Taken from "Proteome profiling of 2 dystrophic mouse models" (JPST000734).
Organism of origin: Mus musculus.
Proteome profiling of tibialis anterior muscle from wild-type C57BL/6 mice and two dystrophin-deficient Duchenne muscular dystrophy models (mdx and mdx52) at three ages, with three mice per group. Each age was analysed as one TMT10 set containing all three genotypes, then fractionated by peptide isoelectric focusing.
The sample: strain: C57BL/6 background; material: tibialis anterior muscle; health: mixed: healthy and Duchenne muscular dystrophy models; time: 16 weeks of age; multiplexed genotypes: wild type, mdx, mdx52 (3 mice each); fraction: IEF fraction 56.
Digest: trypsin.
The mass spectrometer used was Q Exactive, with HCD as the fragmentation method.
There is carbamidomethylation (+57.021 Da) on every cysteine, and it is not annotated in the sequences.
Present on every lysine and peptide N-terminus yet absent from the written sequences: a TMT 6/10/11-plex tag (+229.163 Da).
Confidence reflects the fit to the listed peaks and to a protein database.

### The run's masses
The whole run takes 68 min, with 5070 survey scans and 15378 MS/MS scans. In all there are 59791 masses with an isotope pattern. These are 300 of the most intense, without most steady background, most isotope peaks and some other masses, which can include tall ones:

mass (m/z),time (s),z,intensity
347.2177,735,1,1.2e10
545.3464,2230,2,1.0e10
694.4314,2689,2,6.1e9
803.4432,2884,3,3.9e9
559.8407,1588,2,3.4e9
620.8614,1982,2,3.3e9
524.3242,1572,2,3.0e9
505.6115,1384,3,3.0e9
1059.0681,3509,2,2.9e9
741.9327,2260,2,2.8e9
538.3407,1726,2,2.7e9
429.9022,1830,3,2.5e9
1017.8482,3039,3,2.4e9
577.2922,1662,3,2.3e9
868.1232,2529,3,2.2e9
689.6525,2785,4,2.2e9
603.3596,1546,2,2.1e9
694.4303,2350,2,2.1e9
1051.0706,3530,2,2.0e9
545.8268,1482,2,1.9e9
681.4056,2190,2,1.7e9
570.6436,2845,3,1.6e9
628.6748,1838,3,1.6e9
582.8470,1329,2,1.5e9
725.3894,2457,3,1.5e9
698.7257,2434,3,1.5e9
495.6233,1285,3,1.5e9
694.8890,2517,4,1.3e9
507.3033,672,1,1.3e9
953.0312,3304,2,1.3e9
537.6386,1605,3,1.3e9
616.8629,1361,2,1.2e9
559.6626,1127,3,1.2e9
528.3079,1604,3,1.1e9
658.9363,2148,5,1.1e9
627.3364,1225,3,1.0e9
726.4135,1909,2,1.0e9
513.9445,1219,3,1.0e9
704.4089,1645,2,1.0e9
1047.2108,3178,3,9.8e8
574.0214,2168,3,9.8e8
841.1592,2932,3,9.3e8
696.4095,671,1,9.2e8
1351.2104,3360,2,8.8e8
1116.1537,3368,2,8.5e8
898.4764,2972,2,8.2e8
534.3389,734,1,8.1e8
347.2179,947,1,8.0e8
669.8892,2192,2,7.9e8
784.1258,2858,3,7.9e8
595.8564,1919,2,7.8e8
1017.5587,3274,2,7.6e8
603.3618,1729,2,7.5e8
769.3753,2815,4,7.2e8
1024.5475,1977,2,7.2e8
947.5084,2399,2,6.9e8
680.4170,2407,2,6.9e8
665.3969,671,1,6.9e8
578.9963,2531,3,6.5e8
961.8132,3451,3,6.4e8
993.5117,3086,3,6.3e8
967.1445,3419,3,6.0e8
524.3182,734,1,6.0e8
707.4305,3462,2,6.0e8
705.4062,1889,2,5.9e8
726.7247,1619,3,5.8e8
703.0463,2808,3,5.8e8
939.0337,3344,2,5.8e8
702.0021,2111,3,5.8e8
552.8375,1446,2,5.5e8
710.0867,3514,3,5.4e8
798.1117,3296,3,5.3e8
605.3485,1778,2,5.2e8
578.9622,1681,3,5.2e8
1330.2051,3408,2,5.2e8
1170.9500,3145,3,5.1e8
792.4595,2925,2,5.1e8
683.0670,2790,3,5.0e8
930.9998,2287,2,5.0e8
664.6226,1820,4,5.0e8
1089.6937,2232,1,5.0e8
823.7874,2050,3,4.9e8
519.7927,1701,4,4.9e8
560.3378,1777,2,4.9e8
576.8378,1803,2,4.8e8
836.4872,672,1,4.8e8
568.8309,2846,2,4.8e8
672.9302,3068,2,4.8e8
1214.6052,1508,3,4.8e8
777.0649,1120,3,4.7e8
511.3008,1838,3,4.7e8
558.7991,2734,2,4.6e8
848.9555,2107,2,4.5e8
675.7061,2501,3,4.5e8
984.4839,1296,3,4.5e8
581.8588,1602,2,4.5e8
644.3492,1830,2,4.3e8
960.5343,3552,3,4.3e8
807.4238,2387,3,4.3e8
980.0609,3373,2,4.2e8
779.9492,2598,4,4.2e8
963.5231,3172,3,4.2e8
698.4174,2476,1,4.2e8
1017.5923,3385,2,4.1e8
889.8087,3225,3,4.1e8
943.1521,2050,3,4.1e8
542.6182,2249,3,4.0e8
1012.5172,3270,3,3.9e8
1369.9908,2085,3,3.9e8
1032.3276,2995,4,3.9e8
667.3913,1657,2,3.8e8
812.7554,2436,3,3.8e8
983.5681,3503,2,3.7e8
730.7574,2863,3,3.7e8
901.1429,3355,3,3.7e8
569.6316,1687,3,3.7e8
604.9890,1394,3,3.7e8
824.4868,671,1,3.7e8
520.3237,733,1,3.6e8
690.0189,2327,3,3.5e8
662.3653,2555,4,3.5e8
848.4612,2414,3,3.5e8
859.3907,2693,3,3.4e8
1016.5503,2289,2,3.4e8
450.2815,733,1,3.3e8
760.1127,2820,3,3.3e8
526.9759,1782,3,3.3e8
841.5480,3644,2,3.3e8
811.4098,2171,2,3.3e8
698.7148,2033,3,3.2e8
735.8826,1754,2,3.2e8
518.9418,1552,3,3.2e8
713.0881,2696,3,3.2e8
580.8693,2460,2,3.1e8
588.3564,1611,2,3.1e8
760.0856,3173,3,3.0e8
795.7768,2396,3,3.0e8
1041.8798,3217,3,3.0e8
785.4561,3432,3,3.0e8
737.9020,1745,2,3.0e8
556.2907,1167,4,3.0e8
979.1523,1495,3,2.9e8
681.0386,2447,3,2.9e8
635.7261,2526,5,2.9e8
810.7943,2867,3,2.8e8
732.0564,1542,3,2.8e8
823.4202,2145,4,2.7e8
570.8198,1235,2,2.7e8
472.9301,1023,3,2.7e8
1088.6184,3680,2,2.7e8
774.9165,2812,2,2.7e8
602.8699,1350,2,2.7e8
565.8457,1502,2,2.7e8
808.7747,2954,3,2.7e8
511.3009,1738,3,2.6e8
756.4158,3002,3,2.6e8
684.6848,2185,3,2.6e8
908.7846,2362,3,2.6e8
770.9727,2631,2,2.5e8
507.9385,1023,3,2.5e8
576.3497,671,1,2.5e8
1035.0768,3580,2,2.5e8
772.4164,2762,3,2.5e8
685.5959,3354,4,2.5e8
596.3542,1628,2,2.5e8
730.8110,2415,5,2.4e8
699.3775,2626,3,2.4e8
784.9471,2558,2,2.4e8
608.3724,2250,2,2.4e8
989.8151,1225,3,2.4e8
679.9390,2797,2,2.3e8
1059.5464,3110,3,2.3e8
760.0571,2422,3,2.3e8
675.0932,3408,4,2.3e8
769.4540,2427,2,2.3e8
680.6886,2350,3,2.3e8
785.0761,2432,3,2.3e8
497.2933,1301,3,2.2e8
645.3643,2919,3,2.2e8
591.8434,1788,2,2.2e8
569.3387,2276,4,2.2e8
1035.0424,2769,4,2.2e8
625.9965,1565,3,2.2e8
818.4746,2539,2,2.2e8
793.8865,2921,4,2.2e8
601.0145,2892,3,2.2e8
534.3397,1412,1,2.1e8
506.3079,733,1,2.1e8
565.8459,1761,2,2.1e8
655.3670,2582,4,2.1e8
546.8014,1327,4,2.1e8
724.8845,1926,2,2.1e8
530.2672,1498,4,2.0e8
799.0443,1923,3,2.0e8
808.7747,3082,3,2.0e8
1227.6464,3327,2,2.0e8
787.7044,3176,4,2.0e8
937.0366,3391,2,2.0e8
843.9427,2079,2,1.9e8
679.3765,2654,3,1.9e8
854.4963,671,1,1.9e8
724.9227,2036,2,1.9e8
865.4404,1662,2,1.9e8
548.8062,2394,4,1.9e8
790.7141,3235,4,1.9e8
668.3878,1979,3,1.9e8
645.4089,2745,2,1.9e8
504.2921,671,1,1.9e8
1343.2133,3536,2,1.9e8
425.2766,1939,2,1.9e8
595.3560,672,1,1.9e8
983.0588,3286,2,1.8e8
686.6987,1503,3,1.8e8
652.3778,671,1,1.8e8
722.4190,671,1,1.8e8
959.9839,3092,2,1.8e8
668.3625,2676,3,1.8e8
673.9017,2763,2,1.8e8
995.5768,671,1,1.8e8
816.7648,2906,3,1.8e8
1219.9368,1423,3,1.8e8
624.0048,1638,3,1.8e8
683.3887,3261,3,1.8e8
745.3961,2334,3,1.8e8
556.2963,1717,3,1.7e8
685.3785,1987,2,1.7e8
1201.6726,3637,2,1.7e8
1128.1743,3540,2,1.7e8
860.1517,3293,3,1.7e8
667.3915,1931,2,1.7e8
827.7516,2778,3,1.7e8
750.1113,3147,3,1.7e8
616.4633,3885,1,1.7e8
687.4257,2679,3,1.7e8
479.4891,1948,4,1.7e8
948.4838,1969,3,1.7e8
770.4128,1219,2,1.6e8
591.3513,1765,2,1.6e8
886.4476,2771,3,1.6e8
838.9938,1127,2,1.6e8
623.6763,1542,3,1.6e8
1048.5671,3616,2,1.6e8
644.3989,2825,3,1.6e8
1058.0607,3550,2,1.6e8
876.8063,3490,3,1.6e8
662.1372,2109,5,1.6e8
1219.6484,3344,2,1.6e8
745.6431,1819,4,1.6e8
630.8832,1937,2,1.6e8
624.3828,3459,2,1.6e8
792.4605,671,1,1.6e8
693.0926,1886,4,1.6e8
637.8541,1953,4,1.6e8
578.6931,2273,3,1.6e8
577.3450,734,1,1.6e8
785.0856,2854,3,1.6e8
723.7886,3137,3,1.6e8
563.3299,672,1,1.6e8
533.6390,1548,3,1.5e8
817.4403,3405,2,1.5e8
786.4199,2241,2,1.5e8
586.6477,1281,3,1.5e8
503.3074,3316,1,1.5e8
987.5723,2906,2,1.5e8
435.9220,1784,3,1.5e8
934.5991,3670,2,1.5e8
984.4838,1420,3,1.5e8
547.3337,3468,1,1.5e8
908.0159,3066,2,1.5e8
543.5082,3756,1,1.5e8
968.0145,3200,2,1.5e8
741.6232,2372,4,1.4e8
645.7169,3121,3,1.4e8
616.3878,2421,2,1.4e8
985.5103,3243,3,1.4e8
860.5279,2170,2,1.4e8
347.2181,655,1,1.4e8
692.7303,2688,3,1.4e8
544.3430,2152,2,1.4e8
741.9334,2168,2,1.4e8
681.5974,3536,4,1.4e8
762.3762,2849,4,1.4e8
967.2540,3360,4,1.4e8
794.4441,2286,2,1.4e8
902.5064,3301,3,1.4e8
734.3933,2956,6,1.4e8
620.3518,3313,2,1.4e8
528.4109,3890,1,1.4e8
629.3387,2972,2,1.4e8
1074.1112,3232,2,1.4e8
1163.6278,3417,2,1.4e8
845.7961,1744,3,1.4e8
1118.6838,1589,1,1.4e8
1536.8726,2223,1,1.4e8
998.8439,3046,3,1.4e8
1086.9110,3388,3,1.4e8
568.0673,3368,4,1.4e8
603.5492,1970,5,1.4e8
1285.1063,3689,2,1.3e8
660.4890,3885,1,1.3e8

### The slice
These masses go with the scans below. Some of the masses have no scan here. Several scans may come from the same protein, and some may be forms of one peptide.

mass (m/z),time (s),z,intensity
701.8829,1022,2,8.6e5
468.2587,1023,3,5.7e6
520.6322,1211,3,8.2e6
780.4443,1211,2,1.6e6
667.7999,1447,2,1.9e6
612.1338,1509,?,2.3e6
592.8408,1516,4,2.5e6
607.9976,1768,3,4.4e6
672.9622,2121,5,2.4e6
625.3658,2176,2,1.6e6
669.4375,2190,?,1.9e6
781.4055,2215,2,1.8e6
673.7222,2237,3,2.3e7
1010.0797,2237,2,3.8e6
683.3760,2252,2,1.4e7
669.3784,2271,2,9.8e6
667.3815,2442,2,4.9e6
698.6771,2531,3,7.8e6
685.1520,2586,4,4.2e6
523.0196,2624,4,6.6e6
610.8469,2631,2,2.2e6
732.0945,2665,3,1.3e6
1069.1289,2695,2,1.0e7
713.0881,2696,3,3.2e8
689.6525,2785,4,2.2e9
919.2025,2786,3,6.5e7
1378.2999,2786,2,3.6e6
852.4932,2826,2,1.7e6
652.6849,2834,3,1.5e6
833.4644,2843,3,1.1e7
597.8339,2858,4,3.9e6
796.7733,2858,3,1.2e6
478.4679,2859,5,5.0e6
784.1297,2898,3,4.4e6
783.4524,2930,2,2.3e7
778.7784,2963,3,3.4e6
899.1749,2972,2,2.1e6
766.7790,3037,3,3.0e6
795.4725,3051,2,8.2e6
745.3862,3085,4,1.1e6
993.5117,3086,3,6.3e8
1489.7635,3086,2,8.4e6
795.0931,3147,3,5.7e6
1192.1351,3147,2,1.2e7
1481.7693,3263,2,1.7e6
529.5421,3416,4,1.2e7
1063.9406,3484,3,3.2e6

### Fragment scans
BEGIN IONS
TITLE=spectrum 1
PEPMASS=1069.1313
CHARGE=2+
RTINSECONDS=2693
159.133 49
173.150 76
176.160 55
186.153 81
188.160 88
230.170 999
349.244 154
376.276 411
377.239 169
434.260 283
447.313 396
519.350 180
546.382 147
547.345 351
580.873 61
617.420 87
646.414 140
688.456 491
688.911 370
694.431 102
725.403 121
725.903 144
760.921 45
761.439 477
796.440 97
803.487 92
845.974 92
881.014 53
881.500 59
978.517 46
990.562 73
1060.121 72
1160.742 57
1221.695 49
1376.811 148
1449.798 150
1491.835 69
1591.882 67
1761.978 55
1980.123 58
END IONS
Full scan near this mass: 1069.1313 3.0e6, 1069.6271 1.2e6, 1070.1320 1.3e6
Top candidate: FGLVDSEKDAAVAK - very high
Protein: Calsequestrin-1 (Casq1, O09165)
Fragment matches:
- tag ion, 230.170
- a1, 349.244
- y1, 376.276
- b1, 377.239
- b2, 434.260
- y2, 447.313
- a3, 519.350
- y3, 546.382
- b3, 547.345
- y7^2, 580.873
- y4, 617.420
- b4, 646.414
- y5, 688.456
- y9^2, 688.911
- b9^2, 725.403
- b9^2 M+1, 725.903
- b10^2, 760.921
- b5, 761.439
- b11^2, 796.440
- y6, 803.487
- b12^2, 845.974
- y13^2, 881.014
- b13^2, 881.500
- parent-H2O^2, 1060.121
- y7, 1160.742
- y9, 1376.811
- b9, 1449.798
- y10, 1491.835
- b11, 1591.882
- b13, 1761.978

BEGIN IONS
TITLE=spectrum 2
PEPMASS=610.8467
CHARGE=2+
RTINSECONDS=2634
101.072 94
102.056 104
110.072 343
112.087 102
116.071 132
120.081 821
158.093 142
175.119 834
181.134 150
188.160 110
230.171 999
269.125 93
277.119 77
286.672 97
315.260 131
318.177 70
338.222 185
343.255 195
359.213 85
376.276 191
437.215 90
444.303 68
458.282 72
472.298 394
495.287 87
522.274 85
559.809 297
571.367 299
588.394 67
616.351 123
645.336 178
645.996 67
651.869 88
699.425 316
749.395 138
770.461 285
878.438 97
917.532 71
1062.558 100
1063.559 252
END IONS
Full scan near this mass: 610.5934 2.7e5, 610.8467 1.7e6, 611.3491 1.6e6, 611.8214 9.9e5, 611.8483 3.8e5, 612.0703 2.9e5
Top candidate: LEVQAFER - very high
Protein: Calsequestrin-2 (Casq2, O09161)
Fragment matches:
- Imm-Q, 101.072
- Imm-E, 102.056
- Imm-R-NH3, 112.087
- Imm-F, 120.081
- y1-NH3, 158.093
- y1, 175.119
- tag ion, 230.171
- int FE, 277.119
- a1, 315.260
- b1, 343.255
- a2, 444.303
- b2, 472.298
- b3, 571.367
- b4, 699.425
- y6, 749.395
- b5, 770.461
- y7, 878.438
- b6, 917.532

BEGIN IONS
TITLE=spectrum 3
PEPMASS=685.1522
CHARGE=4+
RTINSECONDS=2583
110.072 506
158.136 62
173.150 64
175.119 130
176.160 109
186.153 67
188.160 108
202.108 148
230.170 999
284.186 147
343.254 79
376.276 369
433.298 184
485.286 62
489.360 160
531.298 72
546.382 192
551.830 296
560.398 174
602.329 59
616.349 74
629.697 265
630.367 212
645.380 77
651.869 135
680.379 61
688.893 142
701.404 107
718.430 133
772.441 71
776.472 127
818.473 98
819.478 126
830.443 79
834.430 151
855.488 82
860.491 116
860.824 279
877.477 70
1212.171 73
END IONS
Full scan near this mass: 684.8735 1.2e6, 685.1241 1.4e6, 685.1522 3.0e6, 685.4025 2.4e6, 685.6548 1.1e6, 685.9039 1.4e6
Top candidate: LKGTEDELD[Dehydrated]KYSEALK - very low
Protein: Tropomyosin alpha-1 chain (Tpm1, P58771) (or a close relative), if the peptide is right
Fragment matches:
- tag ion, 230.170
- b1, 343.254
- y1, 376.276
- y2, 489.360
- b6^2, 551.830
- y3, 560.398
- b7^2, 616.349
- int KGTE, 645.380
- y8-NH3^2, 688.893
- y5, 776.472
- y10^2, 818.473

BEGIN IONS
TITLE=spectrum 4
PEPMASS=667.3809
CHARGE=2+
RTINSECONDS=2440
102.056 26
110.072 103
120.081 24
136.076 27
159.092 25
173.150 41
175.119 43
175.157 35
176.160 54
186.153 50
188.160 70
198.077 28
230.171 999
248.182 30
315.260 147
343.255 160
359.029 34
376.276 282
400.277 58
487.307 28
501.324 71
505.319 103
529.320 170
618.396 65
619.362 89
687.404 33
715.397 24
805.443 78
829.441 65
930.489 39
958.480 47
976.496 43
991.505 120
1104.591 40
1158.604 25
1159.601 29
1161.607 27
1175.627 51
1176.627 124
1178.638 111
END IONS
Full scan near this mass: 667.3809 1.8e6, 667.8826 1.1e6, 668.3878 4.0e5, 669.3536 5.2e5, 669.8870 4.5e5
Top candidate: LGEWNEK - very high
Protein: Tumor protein D54 (Tpd52l2, Q9CYZ2)
Fragment matches:
- Imm-E, 102.056
- Imm-W, 159.092
- tag ion, 230.171
- a1, 315.260
- b1, 343.255
- y1, 376.276
- b2, 400.277
- y2-H2O, 487.307
- a3, 501.324
- y2, 505.319
- b3, 529.320
- y3, 619.362
- a4, 687.404
- b4, 715.397
- y4, 805.443
- b5, 829.441
- a6, 930.489
- b6, 958.480
- y6, 991.505

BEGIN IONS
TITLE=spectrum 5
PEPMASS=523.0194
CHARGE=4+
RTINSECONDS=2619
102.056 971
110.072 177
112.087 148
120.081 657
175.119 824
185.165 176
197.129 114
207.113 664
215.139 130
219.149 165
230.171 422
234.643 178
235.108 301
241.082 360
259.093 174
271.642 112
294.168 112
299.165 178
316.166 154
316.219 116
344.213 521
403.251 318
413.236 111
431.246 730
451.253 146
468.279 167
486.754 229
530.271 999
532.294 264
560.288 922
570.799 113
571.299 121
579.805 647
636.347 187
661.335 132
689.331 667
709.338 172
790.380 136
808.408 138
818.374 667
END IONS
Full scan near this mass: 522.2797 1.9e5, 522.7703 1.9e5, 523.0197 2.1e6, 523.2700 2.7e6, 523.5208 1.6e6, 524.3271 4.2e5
Top candidate: NSEEEIVSFVEEHRR - very high
Protein: Calsequestrin-1 (Casq1, O09165)
Fragment matches:
- Imm-E, 102.056
- Imm-H, 110.072
- Imm-R-NH3, 112.087
- Imm-F, 120.081
- y1, 175.119
- int SF-CO, 207.113
- tag ion, 230.171
- y3^2, 234.643
- int SF, 235.108
- int EE-H2O, 241.082
- int EE, 259.093
- int HR, 294.168
- y4^2, 299.165
- a1, 316.219
- b1, 344.213
- a2, 403.251
- b2-H2O, 413.236
- b2, 431.246
- y3-NH3, 451.253
- y3, 468.279
- y7^2, 486.754
- y8^2, 530.271
- a3, 532.294
- b3, 560.288
- y9-H2O^2, 570.799
- y9-H2O^2 M+1, 571.299
- y9^2, 579.805
- y10^2, 636.347
- a4, 661.335
- b4, 689.331
- y5-NH3, 709.338
- a5, 790.380
- y6-NH3, 808.408
- b5, 818.374

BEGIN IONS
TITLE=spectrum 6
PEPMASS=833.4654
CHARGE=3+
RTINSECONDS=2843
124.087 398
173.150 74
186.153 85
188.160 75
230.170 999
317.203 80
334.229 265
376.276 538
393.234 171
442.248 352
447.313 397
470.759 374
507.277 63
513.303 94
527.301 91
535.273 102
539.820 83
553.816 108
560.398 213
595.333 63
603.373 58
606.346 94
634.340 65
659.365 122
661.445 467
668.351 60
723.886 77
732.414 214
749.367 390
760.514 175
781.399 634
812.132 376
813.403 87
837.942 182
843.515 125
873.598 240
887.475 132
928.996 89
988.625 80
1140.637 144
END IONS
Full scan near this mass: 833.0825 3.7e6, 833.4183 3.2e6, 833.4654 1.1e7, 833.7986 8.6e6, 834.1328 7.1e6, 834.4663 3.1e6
Top candidate: SW[Dioxidation]VDKM[Oxidation]QEDLVTLAK - high
Protein: Voltage-dependent calcium channel subunit alpha-2/delta-1 (Cacna2d1, O08532)
Fragment matches:
- tag ion, 230.170
- b1, 317.203
- y1, 376.276
- y2, 447.313
- a2, 507.277
- b2, 535.273
- b5^2, 553.816
- y3, 560.398
- a3, 606.346
- b3, 634.340
- y4, 661.445
- b4, 749.367
- y5, 760.514
- parent-CH4SO^3, 812.132
- b9^2, 813.403
- y6, 873.598
- y7, 988.625

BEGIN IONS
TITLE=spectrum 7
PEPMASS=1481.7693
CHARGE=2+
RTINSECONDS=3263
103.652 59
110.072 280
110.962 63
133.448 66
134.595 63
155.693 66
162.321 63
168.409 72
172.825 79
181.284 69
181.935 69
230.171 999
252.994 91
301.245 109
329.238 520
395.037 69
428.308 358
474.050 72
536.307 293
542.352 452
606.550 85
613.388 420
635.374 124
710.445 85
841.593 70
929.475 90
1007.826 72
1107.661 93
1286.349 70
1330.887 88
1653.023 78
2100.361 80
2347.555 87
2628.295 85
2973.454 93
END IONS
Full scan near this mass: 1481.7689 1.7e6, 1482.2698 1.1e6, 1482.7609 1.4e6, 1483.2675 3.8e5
Top candidate: VVNAPIFHVNSDDPEAVMYVCK - high
Protein: 2-oxoglutarate dehydrogenase complex component E1 (Ogdh, Q60597)
Fragment matches:
- Imm-H, 110.072
- tag ion, 230.171
- a1, 301.245
- b1, 329.238
- b2, 428.308
- y2, 536.307
- b3, 542.352
- b4, 613.388
- y3, 635.374
- b5, 710.445
- y5, 929.475
- b8, 1107.661

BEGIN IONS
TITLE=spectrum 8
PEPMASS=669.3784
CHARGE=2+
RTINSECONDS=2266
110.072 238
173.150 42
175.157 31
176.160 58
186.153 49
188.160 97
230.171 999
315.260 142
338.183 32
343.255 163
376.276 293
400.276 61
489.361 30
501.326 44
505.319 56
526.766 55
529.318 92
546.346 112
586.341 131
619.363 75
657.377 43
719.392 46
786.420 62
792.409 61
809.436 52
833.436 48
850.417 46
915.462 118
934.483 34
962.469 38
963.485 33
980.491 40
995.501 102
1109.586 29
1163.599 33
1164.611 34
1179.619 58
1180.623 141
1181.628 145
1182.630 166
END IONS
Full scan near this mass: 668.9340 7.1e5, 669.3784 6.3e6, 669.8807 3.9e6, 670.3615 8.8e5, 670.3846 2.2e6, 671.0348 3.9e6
Compared with scan 4, this peptide measures about 4.00 Da heavier. Recurring here: scan 4's b1, b2, b3, y1, y2 and y3. Moved by the same mass: that scan's b4 to 719.392, b5 to 833.436, y4 to 809.436, y6 to 995.501.
Top candidate: LGEW[Trp->Kynurenin]NEK - high
Protein: Tumor protein D54 (Tpd52l2, Q9CYZ2)
Fragment matches:
- tag ion, 230.171
- a1, 315.260
- b1, 343.255
- y1, 376.276
- b2, 400.276
- a3, 501.326
- y2, 505.319
- b3, 529.318
- y3, 619.363
- b4, 719.392
- y4-NH3, 792.409
- y4, 809.436
- b5, 833.436
- y6, 995.501

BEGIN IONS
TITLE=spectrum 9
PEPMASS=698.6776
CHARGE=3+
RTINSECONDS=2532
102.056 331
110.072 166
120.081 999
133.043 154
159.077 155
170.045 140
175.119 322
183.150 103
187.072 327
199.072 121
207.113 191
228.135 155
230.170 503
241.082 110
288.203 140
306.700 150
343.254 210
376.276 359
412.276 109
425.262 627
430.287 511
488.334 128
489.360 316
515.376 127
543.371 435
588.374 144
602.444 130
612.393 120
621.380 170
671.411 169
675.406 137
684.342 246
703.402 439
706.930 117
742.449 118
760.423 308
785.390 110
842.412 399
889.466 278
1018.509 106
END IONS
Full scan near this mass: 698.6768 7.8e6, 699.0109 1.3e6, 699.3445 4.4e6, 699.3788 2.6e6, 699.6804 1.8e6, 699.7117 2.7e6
Top candidate: LSLCGEESFGTGSDHIR - very high
Protein: Phosphoglucomutase-1 (Pgm1, Q9D0F9)
Fragment matches:
- Imm-E, 102.056
- Imm-H, 110.072
- Imm-F, 120.081
- Imm-C(cam), 133.043
- int GT, 159.077
- y1, 175.119
- int GE, 187.072
- tag ion, 230.170
- y2, 288.203
- b1, 343.254
- b2-H2O, 412.276
- y3, 425.262
- b2, 430.287
- a3, 515.376
- b3, 543.371
- a4, 675.406
- y6, 684.342
- b4, 703.402
- b5, 760.423
- y7, 785.390
- y8, 842.412
- b6, 889.466
- b7, 1018.509

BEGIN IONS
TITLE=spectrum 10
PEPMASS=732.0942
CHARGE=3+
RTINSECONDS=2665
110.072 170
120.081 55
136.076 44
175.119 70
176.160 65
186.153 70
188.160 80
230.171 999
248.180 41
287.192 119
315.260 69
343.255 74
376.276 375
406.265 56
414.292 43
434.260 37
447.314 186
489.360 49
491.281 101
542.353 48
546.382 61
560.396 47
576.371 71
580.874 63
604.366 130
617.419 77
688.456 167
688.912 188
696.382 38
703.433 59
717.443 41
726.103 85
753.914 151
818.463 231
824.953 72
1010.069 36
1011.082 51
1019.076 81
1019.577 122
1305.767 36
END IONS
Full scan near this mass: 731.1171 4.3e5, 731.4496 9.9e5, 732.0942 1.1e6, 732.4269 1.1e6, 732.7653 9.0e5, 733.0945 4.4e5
Against scan 1, this peptide measures about 57.01 Da heavier. Shared peaks include that scan's y1, y2, y3, y4, y5, y7^2 and y9^2. Moved by the same mass: scan 1's b1 to 434.260 (b2 here), b2 to 491.281 (b3 here), b3 to 604.366 (b4 here), b4 to 703.433 (b5 here), b5 to 818.463 (b6 here).
Top candidate: GFGLVDSEKDAAVAK - very high
Protein: Calsequestrin-1 (Casq1, O09165)
Fragment matches:
- Imm-F, 120.081
- tag ion, 230.171
- b1, 287.192
- y1, 376.276
- a2, 406.265
- b2, 434.260
- y2, 447.314
- b3, 491.281
- y3, 546.382
- a4, 576.371
- y7^2, 580.874
- b4, 604.366
- y4, 617.419
- y5, 688.456
- y9^2, 688.912
- b5, 703.433
- b10^2, 753.914
- b6, 818.463
- b12^2, 824.953

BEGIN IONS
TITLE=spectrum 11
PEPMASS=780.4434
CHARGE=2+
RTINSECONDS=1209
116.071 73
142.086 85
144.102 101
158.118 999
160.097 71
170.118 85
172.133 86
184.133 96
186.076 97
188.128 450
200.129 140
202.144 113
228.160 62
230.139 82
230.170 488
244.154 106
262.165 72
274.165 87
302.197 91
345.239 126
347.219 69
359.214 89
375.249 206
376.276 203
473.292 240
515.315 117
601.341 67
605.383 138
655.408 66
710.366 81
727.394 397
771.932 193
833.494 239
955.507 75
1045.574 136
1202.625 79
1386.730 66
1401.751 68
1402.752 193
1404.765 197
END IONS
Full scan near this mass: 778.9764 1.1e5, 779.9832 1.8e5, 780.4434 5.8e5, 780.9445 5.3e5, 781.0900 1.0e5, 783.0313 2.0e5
Top candidate: ERPDVETQK - very high
Protein: Ubiquitin carboxyl-terminal hydrolase 4 (Usp4, P35123)
Fragment matches:
- tag ion, 230.170
- b1, 359.214
- y1, 376.276
- b2, 515.315
- y8^2, 601.341
- y3, 605.383
- b4-NH3, 710.366
- b4, 727.394
- parent-NH3^2, 771.932
- y5, 833.494
- b6, 955.507
- y7, 1045.574

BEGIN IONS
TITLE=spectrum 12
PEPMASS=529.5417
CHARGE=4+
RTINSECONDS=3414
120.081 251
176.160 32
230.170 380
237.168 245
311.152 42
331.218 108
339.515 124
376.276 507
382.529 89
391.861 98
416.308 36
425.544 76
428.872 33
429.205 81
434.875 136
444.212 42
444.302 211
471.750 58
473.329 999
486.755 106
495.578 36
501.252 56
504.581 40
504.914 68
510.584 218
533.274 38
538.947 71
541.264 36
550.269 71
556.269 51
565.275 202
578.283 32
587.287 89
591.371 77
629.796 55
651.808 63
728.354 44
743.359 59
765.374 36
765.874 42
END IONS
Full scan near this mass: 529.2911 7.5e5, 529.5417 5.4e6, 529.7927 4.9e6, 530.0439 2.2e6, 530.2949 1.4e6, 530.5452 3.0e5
Top candidate: TLFSSQIEELNLPK plus a calcium ion in place of two protons (+37.947 Da), site not determined - low
Protein: a variant or close relative of Serine protease inhibitor A3K (Serpina3k, P07759), if the peptide is right
Fragment matches:
- Imm-F, 120.081
- tag ion, 230.170
- y2^2, 237.168
- b1, 331.218
- y1, 376.276
- a2, 416.308
- b2, 444.302
- y2, 473.329
- b3, 591.371

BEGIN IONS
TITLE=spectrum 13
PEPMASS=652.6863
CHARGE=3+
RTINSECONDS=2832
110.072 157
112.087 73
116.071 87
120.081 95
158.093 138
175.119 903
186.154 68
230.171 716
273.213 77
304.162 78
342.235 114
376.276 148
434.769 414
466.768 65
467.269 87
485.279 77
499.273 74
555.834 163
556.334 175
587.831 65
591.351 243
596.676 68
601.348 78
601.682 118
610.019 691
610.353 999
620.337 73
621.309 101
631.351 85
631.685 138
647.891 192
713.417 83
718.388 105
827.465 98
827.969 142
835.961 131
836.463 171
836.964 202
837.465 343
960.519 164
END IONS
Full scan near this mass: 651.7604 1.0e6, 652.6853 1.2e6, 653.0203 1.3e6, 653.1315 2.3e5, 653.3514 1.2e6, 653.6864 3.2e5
Top candidate: M[Oxidation]M[Oxidation]KDLEALMLDR - high
Protein: Phosphoglucomutase-1 (Pgm1, Q9D0F9)
Fragment matches:
- Imm-R-NH3, 112.087
- y1-NH3, 158.093
- y1, 175.119
- tag ion, 230.171
- parent-CH4SO^3, 631.351
- parent-CH4SO^3 M+1, 631.685
- y6, 718.388
- y8, 960.519

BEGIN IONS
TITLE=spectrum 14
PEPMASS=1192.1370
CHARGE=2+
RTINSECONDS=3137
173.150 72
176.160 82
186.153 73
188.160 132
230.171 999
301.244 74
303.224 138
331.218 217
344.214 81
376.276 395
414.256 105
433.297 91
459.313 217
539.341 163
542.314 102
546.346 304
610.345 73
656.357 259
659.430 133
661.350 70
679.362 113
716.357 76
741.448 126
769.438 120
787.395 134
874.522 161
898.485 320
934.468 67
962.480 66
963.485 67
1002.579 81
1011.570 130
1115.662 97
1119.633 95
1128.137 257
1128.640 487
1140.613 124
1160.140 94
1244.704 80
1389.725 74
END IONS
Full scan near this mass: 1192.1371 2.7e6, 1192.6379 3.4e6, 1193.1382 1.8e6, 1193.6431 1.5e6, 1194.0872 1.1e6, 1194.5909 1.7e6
Top candidate: TM[Oxidation]QNLEIELQSQLSM[Oxidation]K - high
Protein: Keratin, type I cytoskeletal 14 (Krt14, Q61781) (or a close relative), a common contaminant
Fragment matches:
- tag ion, 230.171
- a1, 303.224
- b1, 331.218
- y1, 376.276
- b2-CH4SO, 414.256
- y2-CH4SO, 459.313
- b3-CH4SO, 542.314
- y3-CH4SO, 546.346
- y3, 610.345
- b4-CH4SO, 656.357
- y4-CH4SO, 659.430
- b5-CH4SO, 769.438
- y6-CH4SO, 874.522
- b6-CH4SO, 898.485
- b6, 962.480
- b6 M+1, 963.485
- y7-CH4SO, 1002.579
- b7-CH4SO, 1011.570
- y8-CH4SO, 1115.662
- b8-CH4SO, 1140.613
- parent-CH4SO^2, 1160.140
- y9-CH4SO, 1244.704

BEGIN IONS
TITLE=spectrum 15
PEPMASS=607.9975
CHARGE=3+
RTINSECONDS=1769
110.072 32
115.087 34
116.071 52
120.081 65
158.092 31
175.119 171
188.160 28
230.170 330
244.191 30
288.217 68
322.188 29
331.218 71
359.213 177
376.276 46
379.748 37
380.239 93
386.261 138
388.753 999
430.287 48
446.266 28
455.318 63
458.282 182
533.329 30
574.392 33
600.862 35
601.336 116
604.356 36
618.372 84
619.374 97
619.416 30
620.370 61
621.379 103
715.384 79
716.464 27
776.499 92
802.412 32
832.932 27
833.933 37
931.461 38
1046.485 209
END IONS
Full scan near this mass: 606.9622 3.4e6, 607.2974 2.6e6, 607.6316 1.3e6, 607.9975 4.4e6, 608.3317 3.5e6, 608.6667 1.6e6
Top candidate: EVE[Methyl]NSEDPKFR - high
Protein: Vinculin (Vcl, Q64727)
Fragment matches:
- Imm-F, 120.081
- y1-NH3, 158.092
- y1, 175.119
- tag ion, 230.170
- y2, 322.188
- a1, 331.218
- b1, 359.213
- y4-NH3^2, 380.239
- y4^2, 388.753
- a2, 430.287
- y5^2, 446.266
- int PK, 455.318
- b2, 458.282
- b3, 601.336
- b4, 715.384
- y4, 776.499
- b5, 802.412
- b6, 931.461
- b7, 1046.485

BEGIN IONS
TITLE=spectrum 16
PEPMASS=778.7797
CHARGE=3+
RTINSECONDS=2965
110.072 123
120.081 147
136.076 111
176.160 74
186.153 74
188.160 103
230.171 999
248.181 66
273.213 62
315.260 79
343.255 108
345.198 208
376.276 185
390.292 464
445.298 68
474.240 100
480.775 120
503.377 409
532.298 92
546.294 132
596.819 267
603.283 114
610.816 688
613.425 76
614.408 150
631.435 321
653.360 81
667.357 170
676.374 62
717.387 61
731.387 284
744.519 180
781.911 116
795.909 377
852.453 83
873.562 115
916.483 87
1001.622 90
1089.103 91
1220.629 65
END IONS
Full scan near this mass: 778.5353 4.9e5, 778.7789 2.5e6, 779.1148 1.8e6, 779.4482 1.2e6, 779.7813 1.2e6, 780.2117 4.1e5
Top candidate: no confident match

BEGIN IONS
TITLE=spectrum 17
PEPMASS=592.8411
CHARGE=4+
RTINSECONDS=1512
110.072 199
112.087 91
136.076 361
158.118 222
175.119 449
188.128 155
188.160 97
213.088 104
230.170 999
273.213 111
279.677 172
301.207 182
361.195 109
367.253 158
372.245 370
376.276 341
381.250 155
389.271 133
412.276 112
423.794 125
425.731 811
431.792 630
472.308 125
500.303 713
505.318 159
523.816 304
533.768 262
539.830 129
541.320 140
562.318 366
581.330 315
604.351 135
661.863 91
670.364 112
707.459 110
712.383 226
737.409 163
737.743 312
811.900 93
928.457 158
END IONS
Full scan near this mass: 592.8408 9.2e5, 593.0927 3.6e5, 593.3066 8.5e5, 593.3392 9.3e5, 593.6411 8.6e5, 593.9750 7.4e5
Top candidate: KSSLGN[Deamidated]DETDKEK - high
Protein: Protein cordon-bleu (Cobl, Q5NBX1)
Fragment matches:
- tag ion, 230.170
- b3-H2O^2, 372.245
- y1, 376.276
- b3^2, 381.250
- y3^2, 431.792
- y2, 505.318
- b6^2, 523.816
- y5^2, 539.830
- b7^2, 581.330
- y6^2, 604.351
- y7^2, 661.863

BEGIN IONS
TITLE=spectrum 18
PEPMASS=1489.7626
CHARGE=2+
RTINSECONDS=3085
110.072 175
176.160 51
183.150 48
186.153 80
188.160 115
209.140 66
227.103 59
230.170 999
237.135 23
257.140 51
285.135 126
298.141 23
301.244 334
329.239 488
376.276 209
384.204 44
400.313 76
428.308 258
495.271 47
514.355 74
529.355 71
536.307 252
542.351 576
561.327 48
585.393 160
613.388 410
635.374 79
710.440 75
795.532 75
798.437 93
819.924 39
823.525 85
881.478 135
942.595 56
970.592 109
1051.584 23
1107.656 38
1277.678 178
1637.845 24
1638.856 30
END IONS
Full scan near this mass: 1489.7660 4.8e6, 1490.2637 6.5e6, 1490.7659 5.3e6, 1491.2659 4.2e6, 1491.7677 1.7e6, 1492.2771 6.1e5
Relative to scan 7, the neutral mass is about 15.99 Da heavier. Shared peaks include scan 7's b1, b2, b3, b4, b5, b8, y2 and y3.
Top candidate: VVNAPIFHVNSDDPEAVM[Oxidation]YVCK - very high
Protein: 2-oxoglutarate dehydrogenase complex component E1 (Ogdh, Q60597)
Fragment matches:
- Imm-H, 110.072
- int HV-CO, 209.140
- int PE, 227.103
- tag ion, 230.170
- int HV, 237.135
- int FH-CO, 257.140
- int FH, 285.135
- int PEA, 298.141
- a1, 301.244
- b1, 329.239
- y1, 376.276
- int FHV, 384.204
- a2, 400.313
- b2, 428.308
- int PIFH, 495.271
- a3, 514.355
- y2, 536.307
- b3, 542.351
- a4, 585.393
- b4, 613.388
- y3, 635.374
- b5, 710.440
- a6, 795.532
- y4, 798.437
- b6, 823.525
- y5-CH4SO, 881.478
- a7, 942.595
- b7, 970.592
- y7-CH4SO, 1051.584
- b8, 1107.656
- y9-CH4SO, 1277.678
- b13, 1637.845
- b13 M+1, 1638.856

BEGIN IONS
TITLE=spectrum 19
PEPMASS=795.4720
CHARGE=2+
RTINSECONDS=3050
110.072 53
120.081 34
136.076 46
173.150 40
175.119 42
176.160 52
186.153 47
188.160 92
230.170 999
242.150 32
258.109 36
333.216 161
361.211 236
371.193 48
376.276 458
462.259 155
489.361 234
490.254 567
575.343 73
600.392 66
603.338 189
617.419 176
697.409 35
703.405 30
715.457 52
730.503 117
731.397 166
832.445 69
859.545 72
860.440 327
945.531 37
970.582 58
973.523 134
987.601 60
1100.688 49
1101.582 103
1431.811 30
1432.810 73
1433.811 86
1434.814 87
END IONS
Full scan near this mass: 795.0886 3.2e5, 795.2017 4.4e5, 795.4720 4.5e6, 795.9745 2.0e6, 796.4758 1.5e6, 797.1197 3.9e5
Top candidate: MELQEIQLK - low; else MEIQEIQLK - low
The sequence fits with Ile and with Leu.
Protein: Tropomyosin alpha-1 chain (Tpm1, P58771) (or a close relative)
Fragment matches (first sequence):
- tag ion, 230.170
- int LQ, 242.150
- int QE, 258.109
- a1, 333.216
- b1, 361.211
- int ELQ, 371.193
- y1, 376.276
- a2, 462.259
- y2, 489.361
- b2, 490.254
- a3, 575.343
- y3-NH3, 600.392
- b3, 603.338
- y3, 617.419
- a4, 703.405
- y4, 730.503
- b4, 731.397
- a5, 832.445
- y5, 859.545
- b5, 860.440
- a6, 945.531
- y6-NH3, 970.582
- b6, 973.523
- y6, 987.601
- y7, 1100.688
- b7, 1101.582

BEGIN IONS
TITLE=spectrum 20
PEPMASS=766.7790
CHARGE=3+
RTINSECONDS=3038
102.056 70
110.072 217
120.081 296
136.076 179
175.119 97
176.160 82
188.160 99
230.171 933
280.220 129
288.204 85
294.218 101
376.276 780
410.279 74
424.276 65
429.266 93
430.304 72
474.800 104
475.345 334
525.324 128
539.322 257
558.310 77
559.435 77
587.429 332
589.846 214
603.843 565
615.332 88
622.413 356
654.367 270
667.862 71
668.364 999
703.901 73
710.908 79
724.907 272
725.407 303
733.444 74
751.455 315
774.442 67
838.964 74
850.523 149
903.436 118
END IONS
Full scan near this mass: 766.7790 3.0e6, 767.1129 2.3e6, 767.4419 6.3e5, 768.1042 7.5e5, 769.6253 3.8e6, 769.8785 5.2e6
Top candidate: KPYTEEELVEFVK - very high
Protein: Calsequestrin-2 (Casq2, O09161)
Fragment matches:
- Imm-E, 102.056
- Imm-F, 120.081
- Imm-Y, 136.076
- tag ion, 230.171
- b1^2, 294.218
- y1, 376.276
- b3^2, 424.276
- b4^2, 474.800
- y2, 475.345
- b5^2, 539.322
- a1, 559.435
- b1, 587.429
- b6^2, 603.843
- y3, 622.413
- b7^2, 668.364
- b8^2, 724.907
- b8^2 M+1, 725.407
- y4-H2O, 733.444
- y4, 751.455
- b9^2, 774.442
- b10^2, 838.964
- y5, 850.523

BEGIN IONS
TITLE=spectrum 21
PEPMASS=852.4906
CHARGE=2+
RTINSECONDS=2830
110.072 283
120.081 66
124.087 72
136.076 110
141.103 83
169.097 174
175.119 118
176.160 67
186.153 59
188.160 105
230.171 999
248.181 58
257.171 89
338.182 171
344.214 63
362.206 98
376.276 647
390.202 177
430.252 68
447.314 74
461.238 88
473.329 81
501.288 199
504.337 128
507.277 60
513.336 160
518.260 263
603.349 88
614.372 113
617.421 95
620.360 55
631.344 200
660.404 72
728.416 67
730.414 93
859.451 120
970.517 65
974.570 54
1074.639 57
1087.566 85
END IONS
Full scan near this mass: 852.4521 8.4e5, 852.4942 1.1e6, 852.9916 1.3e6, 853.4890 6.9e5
Top candidate: CAGIVEVEIQK - very high
Protein: Scavenger receptor cysteine-rich type 1 protein M130 (Cd163, Q2VLH6)
Fragment matches:
- tag ion, 230.171
- a1, 362.206
- y1, 376.276
- b1, 390.202
- b2, 461.238
- y2, 504.337
- b3, 518.260
- a4, 603.349
- y3, 617.421
- b4, 631.344
- b5, 730.414
- b6, 859.451
- y6, 974.570
- b8, 1087.566

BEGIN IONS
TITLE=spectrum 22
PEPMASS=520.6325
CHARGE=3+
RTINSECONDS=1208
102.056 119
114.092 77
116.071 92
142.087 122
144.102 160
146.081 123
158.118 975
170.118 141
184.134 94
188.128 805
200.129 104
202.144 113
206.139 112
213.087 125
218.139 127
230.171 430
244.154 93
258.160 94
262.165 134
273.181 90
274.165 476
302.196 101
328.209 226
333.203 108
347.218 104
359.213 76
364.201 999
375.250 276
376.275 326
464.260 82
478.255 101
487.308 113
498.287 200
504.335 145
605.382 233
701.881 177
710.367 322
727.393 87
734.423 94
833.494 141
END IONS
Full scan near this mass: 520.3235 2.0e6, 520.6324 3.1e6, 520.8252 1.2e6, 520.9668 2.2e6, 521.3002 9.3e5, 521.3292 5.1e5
The same neutral mass as scan 11, in a different charge state and at about the same time. Recurring here: scan 11's b1, b4, y1, y3 and y5.
Top candidate: ERPDVETQK - very high
Protein: Ubiquitin carboxyl-terminal hydrolase 4 (Usp4, P35123)
Fragment matches:
- Imm-E, 102.056
- tag ion, 230.171
- b2^2, 258.160
- b1, 359.213
- b4^2, 364.201
- y1, 376.275
- b6^2, 478.255
- y2-NH3, 487.308
- b2-NH3, 498.287
- y2, 504.335
- y3, 605.382
- b4-NH3, 710.367
- b4, 727.393
- y4, 734.423
- y5, 833.494

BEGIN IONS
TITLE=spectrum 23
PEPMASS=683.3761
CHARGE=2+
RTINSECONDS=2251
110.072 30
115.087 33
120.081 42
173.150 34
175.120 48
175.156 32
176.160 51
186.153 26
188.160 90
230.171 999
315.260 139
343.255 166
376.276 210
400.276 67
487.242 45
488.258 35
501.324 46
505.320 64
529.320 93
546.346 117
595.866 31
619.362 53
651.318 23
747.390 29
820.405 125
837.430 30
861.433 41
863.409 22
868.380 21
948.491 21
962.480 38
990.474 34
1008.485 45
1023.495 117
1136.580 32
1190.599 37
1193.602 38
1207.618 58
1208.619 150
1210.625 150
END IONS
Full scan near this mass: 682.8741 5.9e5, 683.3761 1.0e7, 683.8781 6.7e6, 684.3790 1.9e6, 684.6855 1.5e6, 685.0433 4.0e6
Against scan 4, this peptide measures about 31.99 Da heavier. Recurring here: that scan's b1, b2, b3, y1, y2 and y3. Moved by the same mass: scan 4's b4 to 747.390, b5 to 861.433, b6 to 990.474, y4 to 837.430, y6 to 1023.495.
Top candidate: LGEW[Dioxidation]NEK - high
Protein: Tumor protein D54 (Tpd52l2, Q9CYZ2)
Fragment matches:
- tag ion, 230.171
- a1, 315.260
- b1, 343.255
- y1, 376.276
- b2, 400.276
- a3, 501.324
- y2, 505.320
- b3, 529.320
- y3, 619.362
- b4, 747.390
- y4-NH3, 820.405
- y4, 837.430
- b5, 861.433
- a6, 962.480
- b6, 990.474
- y6, 1023.495

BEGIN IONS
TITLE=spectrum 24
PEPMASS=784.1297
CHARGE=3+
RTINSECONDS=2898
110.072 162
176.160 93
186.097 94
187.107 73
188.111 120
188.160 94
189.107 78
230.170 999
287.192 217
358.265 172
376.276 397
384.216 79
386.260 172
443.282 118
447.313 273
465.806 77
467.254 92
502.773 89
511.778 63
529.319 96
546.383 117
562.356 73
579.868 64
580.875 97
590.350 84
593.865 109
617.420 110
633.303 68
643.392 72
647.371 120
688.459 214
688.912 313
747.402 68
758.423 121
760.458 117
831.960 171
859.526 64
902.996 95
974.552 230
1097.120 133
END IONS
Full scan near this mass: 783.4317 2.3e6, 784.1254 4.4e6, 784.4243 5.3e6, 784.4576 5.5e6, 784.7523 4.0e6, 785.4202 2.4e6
Against scan 10, the neutral mass is about 156.11 Da heavier. Shared peaks include that scan's b1, y1, y2, y3, y4, y5, y7^2 and y9^2. Shifted by that mass, divided by the ion's charge: scan 10's b4 to 760.458 (b6 here), b5 to 859.526 (b7 here), b6 to 974.552 (b8 here), b10^2 to 831.960 (b12^2 here), b12^2 to 902.996 (b14^2 here).
Top candidate: GVGFGLVDSEKDAAVAK - very high
Protein: Calsequestrin-1 (Casq1, O09165)
Fragment matches:
- tag ion, 230.170
- b1, 287.192
- a2, 358.265
- y1, 376.276
- b2, 386.260
- b3, 443.282
- y2, 447.313
- y3, 546.383
- a4, 562.356
- y7^2, 580.875
- b4, 590.350
- y4, 617.420
- b5, 647.371
- y5, 688.459
- y9^2, 688.912
- b6, 760.458
- b12^2, 831.960
- b7, 859.526
- b14^2, 902.996
- b8, 974.552

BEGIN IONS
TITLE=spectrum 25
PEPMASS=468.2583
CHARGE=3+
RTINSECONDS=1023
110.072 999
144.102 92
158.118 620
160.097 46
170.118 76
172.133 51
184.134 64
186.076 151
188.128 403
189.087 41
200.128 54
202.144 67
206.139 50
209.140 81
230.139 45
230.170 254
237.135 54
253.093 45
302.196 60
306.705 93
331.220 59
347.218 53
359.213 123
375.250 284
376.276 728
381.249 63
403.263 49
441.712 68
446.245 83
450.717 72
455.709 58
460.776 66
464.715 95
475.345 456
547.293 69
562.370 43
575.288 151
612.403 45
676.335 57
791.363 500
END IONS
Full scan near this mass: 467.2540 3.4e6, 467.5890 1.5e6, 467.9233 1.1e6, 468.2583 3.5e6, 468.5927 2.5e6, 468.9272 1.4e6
Top candidate: ESETDHVK - very high
Protein: Serum amyloid P-component (Apcs, P12246)
Fragment matches:
- Imm-H, 110.072
- int HV-CO, 209.140
- tag ion, 230.170
- int HV, 237.135
- int DH, 253.093
- y3^2, 306.705
- a1, 331.220
- b1, 359.213
- y1, 376.276
- b2, 446.245
- b6-H2O^2, 455.709
- b6^2, 464.715
- y2, 475.345
- a3, 547.293
- b3, 575.288
- y3, 612.403
- b4, 676.335
- b5, 791.363

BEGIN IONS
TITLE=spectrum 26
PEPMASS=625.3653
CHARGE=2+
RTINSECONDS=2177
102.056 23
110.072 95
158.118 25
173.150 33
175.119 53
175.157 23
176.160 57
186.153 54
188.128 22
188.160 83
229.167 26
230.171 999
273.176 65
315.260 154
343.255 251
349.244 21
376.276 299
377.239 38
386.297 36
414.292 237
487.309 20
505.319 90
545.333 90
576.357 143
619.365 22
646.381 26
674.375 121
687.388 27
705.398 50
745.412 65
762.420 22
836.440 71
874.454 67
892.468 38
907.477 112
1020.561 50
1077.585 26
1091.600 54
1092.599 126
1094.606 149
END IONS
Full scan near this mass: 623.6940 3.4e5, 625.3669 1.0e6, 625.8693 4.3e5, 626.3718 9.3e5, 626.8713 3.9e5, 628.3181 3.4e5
Top candidate: LAMEAEK - very high
Protein: Voltage-dependent calcium channel subunit alpha-2/delta-1 (Cacna2d1, O08532)
Fragment matches:
- Imm-E, 102.056
- tag ion, 230.171
- a1, 315.260
- b1, 343.255
- y1, 376.276
- a2, 386.297
- b2, 414.292
- y2-H2O, 487.309
- y2, 505.319
- b3, 545.333
- y3, 576.357
- a4, 646.381
- b4, 674.375
- y4-H2O, 687.388
- y4, 705.398
- b5, 745.412
- y5, 836.440
- b6, 874.454
- y6, 907.477

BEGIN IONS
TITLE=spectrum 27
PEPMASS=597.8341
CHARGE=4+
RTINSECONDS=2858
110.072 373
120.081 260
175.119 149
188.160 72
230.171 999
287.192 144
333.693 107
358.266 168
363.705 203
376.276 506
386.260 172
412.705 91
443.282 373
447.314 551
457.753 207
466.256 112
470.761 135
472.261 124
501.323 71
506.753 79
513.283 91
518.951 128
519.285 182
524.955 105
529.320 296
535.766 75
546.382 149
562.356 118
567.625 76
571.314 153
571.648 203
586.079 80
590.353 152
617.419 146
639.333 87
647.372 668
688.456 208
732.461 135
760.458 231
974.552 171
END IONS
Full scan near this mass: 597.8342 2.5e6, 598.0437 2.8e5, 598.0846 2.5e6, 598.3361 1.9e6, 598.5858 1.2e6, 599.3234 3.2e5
Relative to scan 24, this peptide measures about 37.94 Da heavier. Shared peaks include that scan's b5, b6, b8, y1, y2, y3, y4 and y5.
Top candidate: GVGFGLVDSEKDAAVAK, carrying a calcium ion in place of two protons (+37.947 Da) at an undetermined site - high
Protein: Calsequestrin-1 (Casq1, O09165)
Fragment matches:
- Imm-F, 120.081
- tag ion, 230.171
- b1, 287.192
- a2, 358.266
- y1, 376.276
- b2, 386.260
- y6-NH3^2, 412.705
- b3, 443.282
- y2, 447.314
- y9^3, 472.261
- y3, 546.382
- a4, 562.356
- b4, 590.353
- y4, 617.419
- b5, 647.372
- y5, 688.456
- a6, 732.461
- b6, 760.458
- b8, 974.552

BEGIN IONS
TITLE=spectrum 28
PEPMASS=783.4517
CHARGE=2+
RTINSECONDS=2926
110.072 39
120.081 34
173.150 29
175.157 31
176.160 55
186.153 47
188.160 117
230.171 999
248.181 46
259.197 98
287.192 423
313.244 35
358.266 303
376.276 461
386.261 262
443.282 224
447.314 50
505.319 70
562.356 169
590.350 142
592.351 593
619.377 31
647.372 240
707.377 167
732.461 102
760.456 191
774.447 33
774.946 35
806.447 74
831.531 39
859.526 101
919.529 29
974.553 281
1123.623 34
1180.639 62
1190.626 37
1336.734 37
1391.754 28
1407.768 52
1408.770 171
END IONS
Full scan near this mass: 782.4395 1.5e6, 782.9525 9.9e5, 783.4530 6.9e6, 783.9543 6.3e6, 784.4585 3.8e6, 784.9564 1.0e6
Compared with scan 24, the neutral mass is about 784.48 Da lighter. The peaks in common include that scan's b2, b3, b4, b5, b6, b7, b8 and y1.
Top candidate: GVGFGLVDSEK - very high
Protein: Calsequestrin-1 (Casq1, O09165)
Fragment matches:
- Imm-F, 120.081
- tag ion, 230.171
- a1, 259.197
- b1, 287.192
- a2, 358.266
- y1, 376.276
- b2, 386.261
- b3, 443.282
- y2, 505.319
- a4, 562.356
- b4, 590.350
- y3, 592.351
- a5, 619.377
- b5, 647.372
- y4, 707.377
- a6, 732.461
- b6, 760.456
- parent-H2O^2, 774.447
- parent-H2O^2 M+1, 774.946
- y5, 806.447
- a7, 831.531
- b7, 859.526
- y6, 919.529
- b8, 974.553
- y8, 1123.623
- y9, 1180.639
- b10, 1190.626

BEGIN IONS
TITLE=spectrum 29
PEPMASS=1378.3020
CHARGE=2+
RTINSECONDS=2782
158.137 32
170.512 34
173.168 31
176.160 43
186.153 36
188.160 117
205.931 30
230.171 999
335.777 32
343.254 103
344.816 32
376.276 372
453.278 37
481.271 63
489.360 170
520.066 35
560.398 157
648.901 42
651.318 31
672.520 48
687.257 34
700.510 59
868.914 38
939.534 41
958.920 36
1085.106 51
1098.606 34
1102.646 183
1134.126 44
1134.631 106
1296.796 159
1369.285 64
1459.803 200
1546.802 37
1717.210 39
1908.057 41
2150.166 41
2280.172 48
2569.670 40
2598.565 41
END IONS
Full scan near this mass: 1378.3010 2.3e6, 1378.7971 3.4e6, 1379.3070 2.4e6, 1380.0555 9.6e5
Top candidate: LKGTEDELDKYSEALK - very high
Protein: Tropomyosin alpha-1 chain (Tpm1, P58771) (or a close relative)
Fragment matches:
- tag ion, 230.171
- b1, 343.254
- y1, 376.276
- y2, 489.360
- y3, 560.398
- a2, 672.520
- b2, 700.510
- y6, 939.534
- b13^2, 1098.606
- b6, 1102.646
- b14^2, 1134.126
- b14^2 M+1, 1134.631
- y7, 1296.796
- parent-H2O^2, 1369.285
- b9, 1459.803

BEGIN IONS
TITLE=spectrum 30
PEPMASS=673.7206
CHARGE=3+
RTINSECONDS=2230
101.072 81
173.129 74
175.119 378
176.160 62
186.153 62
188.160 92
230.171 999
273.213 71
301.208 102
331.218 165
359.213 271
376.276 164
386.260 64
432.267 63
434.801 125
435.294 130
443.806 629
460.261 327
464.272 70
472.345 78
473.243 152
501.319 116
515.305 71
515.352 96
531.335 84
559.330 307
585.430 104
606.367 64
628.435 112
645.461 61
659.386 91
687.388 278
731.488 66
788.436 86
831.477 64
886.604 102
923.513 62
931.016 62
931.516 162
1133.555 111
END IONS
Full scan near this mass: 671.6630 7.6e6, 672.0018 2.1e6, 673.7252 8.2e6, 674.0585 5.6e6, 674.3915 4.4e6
Top candidate: ETVQTTEDQILKR - very high
Protein: Vinculin (Vcl, Q64727)
Fragment matches:
- Imm-Q, 101.072
- y1, 175.119
- tag ion, 230.171
- a1, 331.218
- b1, 359.213
- a2, 432.267
- y5-NH3^2, 435.294
- y5^2, 443.806
- b2, 460.261
- y6^2, 501.319
- y2-NH3, 515.352
- a3, 531.335
- b3, 559.330
- y3-NH3, 628.435
- y3, 645.461
- b4, 687.388
- b5, 788.436
- y5, 886.604
- b8, 1133.555

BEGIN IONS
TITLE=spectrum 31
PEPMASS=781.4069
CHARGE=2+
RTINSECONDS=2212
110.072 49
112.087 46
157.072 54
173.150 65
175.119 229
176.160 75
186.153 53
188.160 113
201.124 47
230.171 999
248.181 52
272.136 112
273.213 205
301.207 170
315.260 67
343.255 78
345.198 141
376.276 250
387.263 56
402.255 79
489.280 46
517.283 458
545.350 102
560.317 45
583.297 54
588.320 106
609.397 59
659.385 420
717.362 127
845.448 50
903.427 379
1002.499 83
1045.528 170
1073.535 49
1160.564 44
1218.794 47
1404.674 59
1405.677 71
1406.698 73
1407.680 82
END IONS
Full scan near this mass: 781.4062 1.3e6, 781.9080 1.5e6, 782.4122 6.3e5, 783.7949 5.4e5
Top candidate: ATDAEADVASLNR - very high
Protein: Tropomyosin alpha-1 chain (Tpm1, P58771) (or a close relative)
Fragment matches:
- Imm-R-NH3, 112.087
- y1, 175.119
- int SL, 201.124
- tag ion, 230.171
- y2-NH3, 272.136
- a1, 273.213
- b1, 301.207
- b2, 402.255
- y4, 489.280
- b3, 517.283
- y5, 560.317
- b4, 588.320
- y6, 659.385
- b5, 717.362
- y8, 845.448
- b7, 903.427
- b8, 1002.499
- y10, 1045.528
- b9, 1073.535
- b10, 1160.564

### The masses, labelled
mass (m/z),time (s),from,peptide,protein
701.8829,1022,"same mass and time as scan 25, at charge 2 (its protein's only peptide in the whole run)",ESETDHVK,Apcs (rests on one peptide)
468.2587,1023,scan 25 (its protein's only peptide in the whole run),ESETDHVK,Apcs (rests on one peptide)
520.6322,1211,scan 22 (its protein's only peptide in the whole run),ERPDVETQK,Usp4 (rests on one peptide)
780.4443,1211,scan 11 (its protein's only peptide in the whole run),ERPDVETQK,Usp4 (rests on one peptide)
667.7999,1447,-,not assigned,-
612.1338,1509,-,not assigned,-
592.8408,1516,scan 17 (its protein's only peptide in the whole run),KSSLGN[Deamidated]DETDKEK,Cobl (rests on one peptide)
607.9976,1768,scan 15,EVE[Methyl]NSEDPKFR,Vcl
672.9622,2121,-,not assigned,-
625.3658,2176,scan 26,LAMEAEK,Cacna2d1
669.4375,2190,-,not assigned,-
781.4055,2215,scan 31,ATDAEADVASLNR,Tpm1 (or a close relative)
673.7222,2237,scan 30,ETVQTTEDQILKR,Vcl
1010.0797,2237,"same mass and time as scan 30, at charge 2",ETVQTTEDQILKR,Vcl
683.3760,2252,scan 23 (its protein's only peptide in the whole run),LGEW[Dioxidation]NEK,Tpd52l2 (rests on one peptide)
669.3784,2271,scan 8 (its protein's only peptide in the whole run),LGEW[Trp->Kynurenin]NEK,Tpd52l2 (rests on one peptide)
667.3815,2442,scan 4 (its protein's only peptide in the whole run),LGEWNEK,Tpd52l2 (rests on one peptide)
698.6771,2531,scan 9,LSLCGEESFGTGSDHIR,Pgm1
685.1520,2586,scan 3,LKGTEDELD[Dehydrated]KYSEALK (only a guess),"Tpm1 (or a close relative), if the peptide is right"
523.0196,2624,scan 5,NSEEEIVSFVEEHRR,Casq1
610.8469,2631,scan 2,LEVQAFER,Casq2
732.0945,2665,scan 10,GFGLVDSEKDAAVAK,Casq1
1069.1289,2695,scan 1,FGLVDSEKDAAVAK,Casq1
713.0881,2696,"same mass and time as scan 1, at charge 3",FGLVDSEKDAAVAK,Casq1
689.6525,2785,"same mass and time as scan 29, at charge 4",LKGTEDELDKYSEALK,Tpm1 (or a close relative)
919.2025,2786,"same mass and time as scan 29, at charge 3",LKGTEDELDKYSEALK,Tpm1 (or a close relative)
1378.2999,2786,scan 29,LKGTEDELDKYSEALK,Tpm1 (or a close relative)
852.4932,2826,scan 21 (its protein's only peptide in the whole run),CAGIVEVEIQK,Cd163 (rests on one peptide)
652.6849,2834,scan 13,M[Oxidation]M[Oxidation]KDLEALMLDR,Pgm1
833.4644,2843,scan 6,SW[Dioxidation]VDKM[Oxidation]QEDLVTLAK,Cacna2d1
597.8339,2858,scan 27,GVGFGLVDSEKDAAVAK with a calcium ion in place of two protons (+37.947 Da); the site is not settled,Casq1
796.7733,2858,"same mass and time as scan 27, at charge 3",GVGFGLVDSEKDAAVAK + a calcium ion in place of two protons (+37.947 Da) (site open),Casq1
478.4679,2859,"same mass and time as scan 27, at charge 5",GVGFGLVDSEKDAAVAK + a calcium ion in place of two protons (+37.947 Da) (site open),Casq1
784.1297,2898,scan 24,GVGFGLVDSEKDAAVAK,Casq1
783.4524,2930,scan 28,GVGFGLVDSEK,Casq1
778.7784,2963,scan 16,not assigned,-
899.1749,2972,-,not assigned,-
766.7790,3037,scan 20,KPYTEEELVEFVK,Casq2
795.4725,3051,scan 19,MELQEIQLK (I or L uncertain),Tpm1 (or a close relative)
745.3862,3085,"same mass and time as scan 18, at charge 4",VVNAPIFHVNSDDPEAVM[Oxidation]YVCK,Ogdh
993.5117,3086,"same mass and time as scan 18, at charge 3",VVNAPIFHVNSDDPEAVM[Oxidation]YVCK,Ogdh
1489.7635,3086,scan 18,VVNAPIFHVNSDDPEAVM[Oxidation]YVCK,Ogdh
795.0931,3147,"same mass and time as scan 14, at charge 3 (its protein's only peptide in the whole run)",TM[Oxidation]QNLEIELQSQLSM[Oxidation]K,"Krt14 (or a close relative), a contaminant (rests on one peptide)"
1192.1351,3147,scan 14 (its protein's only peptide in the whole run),TM[Oxidation]QNLEIELQSQLSM[Oxidation]K,"Krt14 (or a close relative), a contaminant (rests on one peptide)"
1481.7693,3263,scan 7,VVNAPIFHVNSDDPEAVMYVCK,Ogdh
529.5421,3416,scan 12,"TLFSSQIEELNLPK plus a calcium ion in place of two protons (+37.947 Da), site not determined (only a guess)","a variant or close relative of Serpina3k, if the peptide is right"
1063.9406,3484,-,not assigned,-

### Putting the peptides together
- Scans 1, 5, 10, 24, 27 and 28: 5 peptides of Calsequestrin-1 (Casq1, O09165). These scans cover residues 103-119 and 247-261 of its 405 residues.
- Scans 2 and 20: 2 peptides of Calsequestrin-2 (Casq2, O09161). These scans cover residues 153-160 and 230-242 of its 415 residues.
- Scans 6 and 26: 2 peptides of Voltage-dependent calcium channel subunit alpha-2/delta-1 (Cacna2d1, O08532). These scans cover residues 35-49 and 100-106 of its 1103 residues.
- Scans 9 and 13: 2 peptides of Phosphoglucomutase-1 (Pgm1, Q9D0F9). These scans cover residues 371-387 and 441-452 of its 562 residues.
- Scans 15 and 30: 2 peptides of Vinculin (Vcl, Q64727). These scans cover residues 60-72 and 770-780 of its 1066 residues.
- Scans 19, 29 and 31: 3 peptides of Tropomyosin alpha-1 chain (Tpm1, P58771). These scans cover residues 50-65, 78-90 and 141-149 of its 284 residues. Each could also come from a close relative. Scan 3 may belong here too.